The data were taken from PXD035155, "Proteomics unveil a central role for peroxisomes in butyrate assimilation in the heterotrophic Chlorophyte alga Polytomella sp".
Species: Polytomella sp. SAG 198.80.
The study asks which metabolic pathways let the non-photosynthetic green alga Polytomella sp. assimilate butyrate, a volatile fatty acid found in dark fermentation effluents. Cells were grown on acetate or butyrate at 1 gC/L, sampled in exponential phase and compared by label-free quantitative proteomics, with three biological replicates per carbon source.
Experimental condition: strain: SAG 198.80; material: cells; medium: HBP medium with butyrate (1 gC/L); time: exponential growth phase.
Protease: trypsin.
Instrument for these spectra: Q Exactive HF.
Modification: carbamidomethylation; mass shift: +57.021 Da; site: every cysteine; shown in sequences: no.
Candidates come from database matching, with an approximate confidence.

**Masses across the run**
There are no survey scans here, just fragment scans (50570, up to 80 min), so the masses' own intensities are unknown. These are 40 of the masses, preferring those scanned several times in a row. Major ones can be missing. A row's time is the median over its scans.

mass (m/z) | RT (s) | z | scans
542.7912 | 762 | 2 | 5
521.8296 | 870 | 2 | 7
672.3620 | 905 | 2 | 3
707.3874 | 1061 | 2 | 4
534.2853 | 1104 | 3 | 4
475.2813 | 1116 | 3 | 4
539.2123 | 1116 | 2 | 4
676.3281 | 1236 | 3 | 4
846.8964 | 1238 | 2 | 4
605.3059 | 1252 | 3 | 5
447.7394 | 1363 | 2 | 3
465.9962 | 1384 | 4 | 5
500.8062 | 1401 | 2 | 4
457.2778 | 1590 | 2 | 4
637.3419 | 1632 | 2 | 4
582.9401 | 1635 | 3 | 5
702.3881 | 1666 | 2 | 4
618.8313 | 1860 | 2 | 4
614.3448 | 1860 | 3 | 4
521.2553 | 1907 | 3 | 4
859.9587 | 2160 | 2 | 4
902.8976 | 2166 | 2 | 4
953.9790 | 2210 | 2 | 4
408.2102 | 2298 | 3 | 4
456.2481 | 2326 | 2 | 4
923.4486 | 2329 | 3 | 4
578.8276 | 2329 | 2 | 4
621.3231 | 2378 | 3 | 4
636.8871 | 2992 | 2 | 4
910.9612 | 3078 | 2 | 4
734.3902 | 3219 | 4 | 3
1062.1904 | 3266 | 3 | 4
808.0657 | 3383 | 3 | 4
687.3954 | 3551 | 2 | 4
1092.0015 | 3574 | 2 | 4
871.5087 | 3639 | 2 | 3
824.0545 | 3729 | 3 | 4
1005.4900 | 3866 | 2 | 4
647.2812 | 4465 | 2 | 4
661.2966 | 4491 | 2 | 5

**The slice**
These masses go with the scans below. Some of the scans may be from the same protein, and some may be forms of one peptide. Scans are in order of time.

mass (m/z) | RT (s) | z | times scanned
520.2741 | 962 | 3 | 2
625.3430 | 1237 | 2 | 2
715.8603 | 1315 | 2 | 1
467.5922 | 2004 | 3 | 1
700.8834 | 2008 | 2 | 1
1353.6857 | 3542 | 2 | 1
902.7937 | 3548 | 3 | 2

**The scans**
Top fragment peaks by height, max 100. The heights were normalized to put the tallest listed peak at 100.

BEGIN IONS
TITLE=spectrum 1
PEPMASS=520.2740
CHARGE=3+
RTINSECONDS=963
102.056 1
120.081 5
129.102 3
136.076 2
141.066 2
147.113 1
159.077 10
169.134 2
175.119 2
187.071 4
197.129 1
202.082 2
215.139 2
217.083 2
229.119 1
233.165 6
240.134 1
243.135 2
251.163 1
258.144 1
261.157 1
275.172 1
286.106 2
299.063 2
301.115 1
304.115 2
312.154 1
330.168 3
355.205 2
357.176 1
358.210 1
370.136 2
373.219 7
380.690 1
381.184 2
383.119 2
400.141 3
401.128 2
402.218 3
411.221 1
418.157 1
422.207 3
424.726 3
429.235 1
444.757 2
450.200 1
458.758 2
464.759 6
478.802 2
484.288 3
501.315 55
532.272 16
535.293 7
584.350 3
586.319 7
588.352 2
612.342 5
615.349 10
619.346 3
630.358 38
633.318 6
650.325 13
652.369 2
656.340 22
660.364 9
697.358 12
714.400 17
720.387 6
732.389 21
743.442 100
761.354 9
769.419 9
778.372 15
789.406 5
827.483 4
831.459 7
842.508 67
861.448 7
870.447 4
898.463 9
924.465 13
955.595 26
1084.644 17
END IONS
Peptide matches: {"DANSSELVLEPTRK": "very strong, 99%"}
From: Uncharacterized protein (PPAR00522_LOCUS13487, A0A6U0WT60, Polytomella parva)
Peaks accounted for: 102.056 = imm. E, 129.102 = y1-H2O, 147.113 = y1, 159.077 = a2, 187.071 = b2, 202.082 = int. NS, 215.139 = int. EL-CO, 217.083 = int. SE, 243.135 = int. EL, 251.163 = y4^2+, 286.106 = int. SSE-H2O, 301.115 = b3, 304.115 = int. SSE, 312.154 = int. SEL-H2O, 330.168 = int. SEL, 370.136 = b4-H2O, 418.157 = int. NSSE, 429.235 = int. SELV, 484.288 = y4-NH3, 501.315 = y4, 612.342 = y5-H2O, 630.358 = y5, 743.442 = y6, 842.508 = y7, 955.595 = y8, 1084.644 = y9

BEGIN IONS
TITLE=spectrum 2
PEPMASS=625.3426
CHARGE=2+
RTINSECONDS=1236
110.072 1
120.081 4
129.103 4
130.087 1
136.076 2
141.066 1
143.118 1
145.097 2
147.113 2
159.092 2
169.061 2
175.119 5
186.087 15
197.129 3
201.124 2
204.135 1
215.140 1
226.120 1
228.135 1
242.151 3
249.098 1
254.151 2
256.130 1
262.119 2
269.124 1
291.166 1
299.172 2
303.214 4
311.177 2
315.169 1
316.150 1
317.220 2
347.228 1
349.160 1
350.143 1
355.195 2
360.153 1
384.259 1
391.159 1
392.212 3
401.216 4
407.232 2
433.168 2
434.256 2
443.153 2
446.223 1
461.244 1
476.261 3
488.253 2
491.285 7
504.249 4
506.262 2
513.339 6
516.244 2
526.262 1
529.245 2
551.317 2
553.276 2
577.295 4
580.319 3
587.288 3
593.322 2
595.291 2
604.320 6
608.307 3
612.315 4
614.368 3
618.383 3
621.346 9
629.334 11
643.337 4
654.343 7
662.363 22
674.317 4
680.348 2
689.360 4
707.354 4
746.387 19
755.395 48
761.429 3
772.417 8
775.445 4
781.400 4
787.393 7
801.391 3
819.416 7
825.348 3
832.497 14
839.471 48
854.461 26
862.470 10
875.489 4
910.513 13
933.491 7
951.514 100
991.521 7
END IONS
Peptide matches: {"ANLPVTYGSSIK": "very strong, 99%"}
From: MIR domain-containing protein (PPAR00522_LOCUS15256, A0A7S0YPH1, Polytomella parva)
Peaks accounted for: 129.103 = y1-H2O, 130.087 = y1-NH3, 136.076 = imm. Y, 147.113 = y1, 169.061 = b2-NH3, 186.087 = b2, 299.172 = b3, 347.228 = y3, 434.256 = y4, 476.261 = y9^2+, 491.285 = y5, 654.343 = y6, 755.395 = y7, 854.461 = y8, 933.491 = y9-H2O, 951.514 = y9

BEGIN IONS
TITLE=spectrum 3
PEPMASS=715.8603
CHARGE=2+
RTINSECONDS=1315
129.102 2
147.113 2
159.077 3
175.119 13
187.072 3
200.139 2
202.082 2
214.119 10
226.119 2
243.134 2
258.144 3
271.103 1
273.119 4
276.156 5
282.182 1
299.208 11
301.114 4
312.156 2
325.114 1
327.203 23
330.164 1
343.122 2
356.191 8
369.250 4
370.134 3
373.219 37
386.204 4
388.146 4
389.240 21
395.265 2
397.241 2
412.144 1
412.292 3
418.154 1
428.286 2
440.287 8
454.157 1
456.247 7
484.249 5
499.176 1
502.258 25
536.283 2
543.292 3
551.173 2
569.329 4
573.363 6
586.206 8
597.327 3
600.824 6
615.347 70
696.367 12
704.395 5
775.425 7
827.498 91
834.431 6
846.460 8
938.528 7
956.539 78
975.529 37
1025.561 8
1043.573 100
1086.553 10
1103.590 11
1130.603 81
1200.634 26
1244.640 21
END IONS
Relative to scan 1, the neutral mass is about 128.09 Da lighter. The peaks in common include that scan's b2 and b3. Moved by the same mass: scan 1's y4 to 373.219 (y3 here), y5 to 502.258 (y4 here), y6 to 615.347 (y5 here), y8 to 827.498 (y7 here), y9 to 956.539 (y8 here).
Peptide matches: {"DANSSELVLEPTR": "very strong, 99%"}
From: Uncharacterized protein (PPAR00522_LOCUS13487, A0A6U0WT60, Polytomella parva)
Peaks accounted for: 159.077 = a2, 175.119 = y1, 187.072 = b2, 202.082 = int. NS, 243.134 = int. EL, 273.119 = a3, 301.114 = b3, 312.156 = int. SEL-H2O, 330.164 = int. SEL, 356.191 = y3-NH3, 370.134 = b4-H2O, 373.219 = y3, 388.146 = b4, 418.154 = int. NSSE, 484.249 = y4-H2O, 502.258 = y4, 586.206 = b6-H2O, 615.347 = y5, 827.498 = y7, 938.528 = y8-H2O, 956.539 = y8, 1025.561 = y9-H2O, 1043.573 = y9, 1130.603 = y10, 1244.640 = y11

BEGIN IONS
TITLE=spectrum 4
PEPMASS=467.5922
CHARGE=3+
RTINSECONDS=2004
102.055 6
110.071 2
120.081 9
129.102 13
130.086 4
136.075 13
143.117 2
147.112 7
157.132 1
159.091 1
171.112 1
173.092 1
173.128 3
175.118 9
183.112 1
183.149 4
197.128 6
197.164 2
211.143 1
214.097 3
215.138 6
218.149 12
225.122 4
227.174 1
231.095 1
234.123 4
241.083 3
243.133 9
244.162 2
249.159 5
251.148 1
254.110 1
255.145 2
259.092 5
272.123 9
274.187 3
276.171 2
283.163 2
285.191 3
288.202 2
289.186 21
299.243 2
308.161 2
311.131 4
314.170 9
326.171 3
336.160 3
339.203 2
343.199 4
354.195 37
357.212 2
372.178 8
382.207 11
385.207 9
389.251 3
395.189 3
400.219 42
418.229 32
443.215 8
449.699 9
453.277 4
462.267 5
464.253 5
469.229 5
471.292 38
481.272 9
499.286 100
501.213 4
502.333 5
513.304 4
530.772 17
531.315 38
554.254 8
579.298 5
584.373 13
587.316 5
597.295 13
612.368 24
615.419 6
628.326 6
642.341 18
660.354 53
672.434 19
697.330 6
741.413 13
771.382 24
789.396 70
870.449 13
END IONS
Peptide matches: {"KVGDVLEEIEAAK": "very strong, 99%"}
From: Uncharacterized protein (PPAR00522_LOCUS13487, A0A6U0WT60, Polytomella parva)
Peaks accounted for: 102.055 = imm. E, 129.102 = y1-H2O, 130.086 = y1-NH3, 147.112 = y1, 211.143 = b2-NH3, 215.138 = int. LE-CO, 218.149 = y2, 225.122 = int. LE-H2O, 231.095 = int. EE-CO, 241.083 = int. EE-H2O, 243.133 = int. LE, 259.092 = int. EE, 272.123 = int. VGD, 285.191 = b3, 289.186 = y3, 314.170 = int. IEA, 372.178 = int. LEE, 382.207 = b4-H2O, 385.207 = int. GDVL, 400.219 = b4, 418.229 = y4, 443.215 = int. EIEA, 471.292 = a5, 481.272 = b5-H2O, 499.286 = b5, 513.304 = y5-H2O, 531.315 = y5, 584.373 = a6, 612.368 = b6, 628.326 = y12-NH3^2+, 642.341 = y6-H2O, 660.354 = y6, 741.413 = b7, 771.382 = y7-H2O, 789.396 = y7, 870.449 = b8

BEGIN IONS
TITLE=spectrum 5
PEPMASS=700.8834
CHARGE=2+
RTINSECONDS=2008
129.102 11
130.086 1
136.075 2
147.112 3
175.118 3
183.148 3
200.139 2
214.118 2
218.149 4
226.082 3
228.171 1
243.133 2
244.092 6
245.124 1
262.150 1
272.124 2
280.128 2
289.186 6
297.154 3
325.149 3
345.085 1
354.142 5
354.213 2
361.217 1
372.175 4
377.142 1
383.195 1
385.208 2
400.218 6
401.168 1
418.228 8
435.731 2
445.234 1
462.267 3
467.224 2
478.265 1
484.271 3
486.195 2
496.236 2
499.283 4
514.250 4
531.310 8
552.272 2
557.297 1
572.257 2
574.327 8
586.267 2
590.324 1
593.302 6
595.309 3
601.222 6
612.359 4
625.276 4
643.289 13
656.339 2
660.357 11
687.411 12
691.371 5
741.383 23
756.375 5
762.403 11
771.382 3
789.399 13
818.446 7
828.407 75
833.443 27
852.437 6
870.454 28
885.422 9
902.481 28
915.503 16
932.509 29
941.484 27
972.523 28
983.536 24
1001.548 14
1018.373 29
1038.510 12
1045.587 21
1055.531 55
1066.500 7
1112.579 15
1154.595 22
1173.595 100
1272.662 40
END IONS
The same neutral mass as scan 4, at another charge and at about the same time. Shared peaks include scan 4's b8, y1, y2, y3, y4, y5, y6 and y7.
Peptide matches: {"KVGDVLEEIEAAK": "very strong, 99%"}
From: Uncharacterized protein (PPAR00522_LOCUS13487, A0A6U0WT60, Polytomella parva)
Peaks accounted for: 129.102 = y1-H2O, 130.086 = y1-NH3, 147.112 = y1, 200.139 = y2-H2O, 218.149 = y2, 228.171 = b2, 272.124 = int. VGD, 289.186 = y3, 372.175 = int. LEE, 383.195 = b4-NH3, 385.208 = int. GDVL, 400.218 = b4, 418.228 = y4, 435.731 = b8^2+, 499.283 = b5, 531.310 = y5, 660.357 = y6, 771.382 = y7-H2O, 789.399 = y7, 852.437 = b8-H2O, 870.454 = b8, 902.481 = y8, 983.536 = b9, 1001.548 = y9, 1112.579 = b10, 1173.595 = y11, 1272.662 = y12

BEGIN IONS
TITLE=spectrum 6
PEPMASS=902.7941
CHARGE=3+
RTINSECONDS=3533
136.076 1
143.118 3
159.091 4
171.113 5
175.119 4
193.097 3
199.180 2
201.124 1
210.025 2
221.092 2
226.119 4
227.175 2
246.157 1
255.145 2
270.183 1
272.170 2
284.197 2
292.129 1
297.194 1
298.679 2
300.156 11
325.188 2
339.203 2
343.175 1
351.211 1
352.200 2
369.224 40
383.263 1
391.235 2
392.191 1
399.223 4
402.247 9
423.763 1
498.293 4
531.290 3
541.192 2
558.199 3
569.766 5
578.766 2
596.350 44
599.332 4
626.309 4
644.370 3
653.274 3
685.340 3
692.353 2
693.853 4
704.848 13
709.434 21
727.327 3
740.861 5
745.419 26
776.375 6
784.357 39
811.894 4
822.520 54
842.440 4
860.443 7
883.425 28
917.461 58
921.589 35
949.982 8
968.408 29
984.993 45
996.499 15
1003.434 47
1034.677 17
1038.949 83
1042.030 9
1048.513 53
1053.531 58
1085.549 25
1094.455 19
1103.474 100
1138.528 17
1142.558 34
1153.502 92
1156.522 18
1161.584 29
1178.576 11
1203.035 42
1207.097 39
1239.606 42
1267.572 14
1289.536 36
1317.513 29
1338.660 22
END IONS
Peptide matches: {"IIGVTDPEDDTIVVWGLVGENDPPR": "very strong, 99%"}
From: Uncharacterized protein (PPAR00522_LOCUS13487, A0A6U0WT60, Polytomella parva)
Peaks accounted for: 159.091 = imm. W, 175.119 = y1, 199.180 = a2, 227.175 = b2, 255.145 = y2-NH3, 272.170 = y2, 284.197 = b3, 343.175 = int. VWG, 351.211 = y3-H2O, 352.200 = y3-NH3, 369.224 = y3, 383.263 = b4, 399.223 = int. LVGE, 558.199 = int. PEDDT, 599.332 = b6, 727.327 = y6, 784.357 = y7, 883.425 = y8, 996.499 = y9, 1053.531 = y10, 1138.528 = b11-H2O, 1156.522 = b11, 1239.606 = y11, 1338.660 = y12

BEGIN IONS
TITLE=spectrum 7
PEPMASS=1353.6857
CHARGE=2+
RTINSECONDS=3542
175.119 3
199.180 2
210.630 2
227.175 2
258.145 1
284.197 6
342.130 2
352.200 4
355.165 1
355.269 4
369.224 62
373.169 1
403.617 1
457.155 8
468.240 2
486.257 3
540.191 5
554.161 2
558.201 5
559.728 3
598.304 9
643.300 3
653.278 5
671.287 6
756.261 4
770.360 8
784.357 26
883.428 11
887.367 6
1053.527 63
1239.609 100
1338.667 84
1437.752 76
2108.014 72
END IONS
The same neutral mass as scan 6, at another charge and at about the same time. Recurring here: that scan's b3, y1, y3, y7, y8, y10, y11 and y12.
Peptide matches: {"IIGVTDPEDDTIVVWGLVGENDPPR": "very strong, 99%"}
From: Uncharacterized protein (PPAR00522_LOCUS13487, A0A6U0WT60, Polytomella parva)
Peaks accounted for: 175.119 = y1, 199.180 = a2, 227.175 = b2, 258.145 = int. GVT, 284.197 = b3, 342.130 = int. DPE, 352.200 = y3-NH3, 369.224 = y3, 373.169 = int. GVTD, 457.155 = int. DPED, 558.201 = int. PEDDT, 671.287 = int. PEDDTI, 784.357 = y7, 883.428 = y8, 1053.527 = y10, 1239.609 = y11, 1338.667 = y12, 1437.752 = y13, 2108.014 = y19

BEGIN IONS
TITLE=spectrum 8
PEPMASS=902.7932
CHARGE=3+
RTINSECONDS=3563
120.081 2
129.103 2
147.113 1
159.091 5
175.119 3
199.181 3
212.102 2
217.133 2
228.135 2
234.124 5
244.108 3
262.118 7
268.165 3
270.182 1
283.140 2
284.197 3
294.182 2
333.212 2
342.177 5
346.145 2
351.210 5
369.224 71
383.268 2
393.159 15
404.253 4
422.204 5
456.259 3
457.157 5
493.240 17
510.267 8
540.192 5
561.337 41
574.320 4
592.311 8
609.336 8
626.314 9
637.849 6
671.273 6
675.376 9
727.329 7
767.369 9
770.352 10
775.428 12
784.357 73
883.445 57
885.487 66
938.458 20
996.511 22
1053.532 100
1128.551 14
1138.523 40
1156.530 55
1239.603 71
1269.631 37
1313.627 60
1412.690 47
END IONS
The same neutral mass as scan 7, in a different charge state and at about the same time. Recurring here: scan 7's b3, y1, y3, y7, y10 and y11.
Peptide matches: {"IIGVTDPEDDTIVVWGLVGENDPPR": "strong, 90%"}
From: Uncharacterized protein (PPAR00522_LOCUS13487, A0A6U0WT60, Polytomella parva)
Peaks accounted for: 159.091 = imm. W, 175.119 = y1, 199.181 = a2, 244.108 = int. WG, 270.182 = int. IGV, 284.197 = b3, 369.224 = y3, 383.268 = b4, 456.259 = int. VWGL, 457.157 = int. DPED, 727.329 = y6, 784.357 = y7, 996.511 = y9, 1053.532 = y10, 1138.523 = b11-H2O, 1156.530 = b11, 1239.603 = y11, 1269.631 = b12

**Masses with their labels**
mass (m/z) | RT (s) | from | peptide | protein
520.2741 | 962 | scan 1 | DANSSELVLEPTRK | Uncharacterized protein (A0A6U0WT60)
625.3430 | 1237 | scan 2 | ANLPVTYGSSIK | MIR domain-containing protein (A0A7S0YPH1)
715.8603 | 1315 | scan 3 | DANSSELVLEPTR | Uncharacterized protein (A0A6U0WT60)
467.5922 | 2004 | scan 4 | KVGDVLEEIEAAK | Uncharacterized protein (A0A6U0WT60)
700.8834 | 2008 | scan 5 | KVGDVLEEIEAAK | Uncharacterized protein (A0A6U0WT60)
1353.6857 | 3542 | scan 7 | IIGVTDPEDDTIVVWGLVGENDPPR | Uncharacterized protein (A0A6U0WT60)
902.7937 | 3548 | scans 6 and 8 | IIGVTDPEDDTIVVWGLVGENDPPR | Uncharacterized protein (A0A6U0WT60)

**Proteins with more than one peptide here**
- Scans 1, 3, 4, 5, 6, 7 and 8: 4 peptides of Uncharacterized protein (PPAR00522_LOCUS13487, A0A6U0WT60, Polytomella parva). These scans cover residues 52-65, 103-127 and 146-158 of its 164 residues.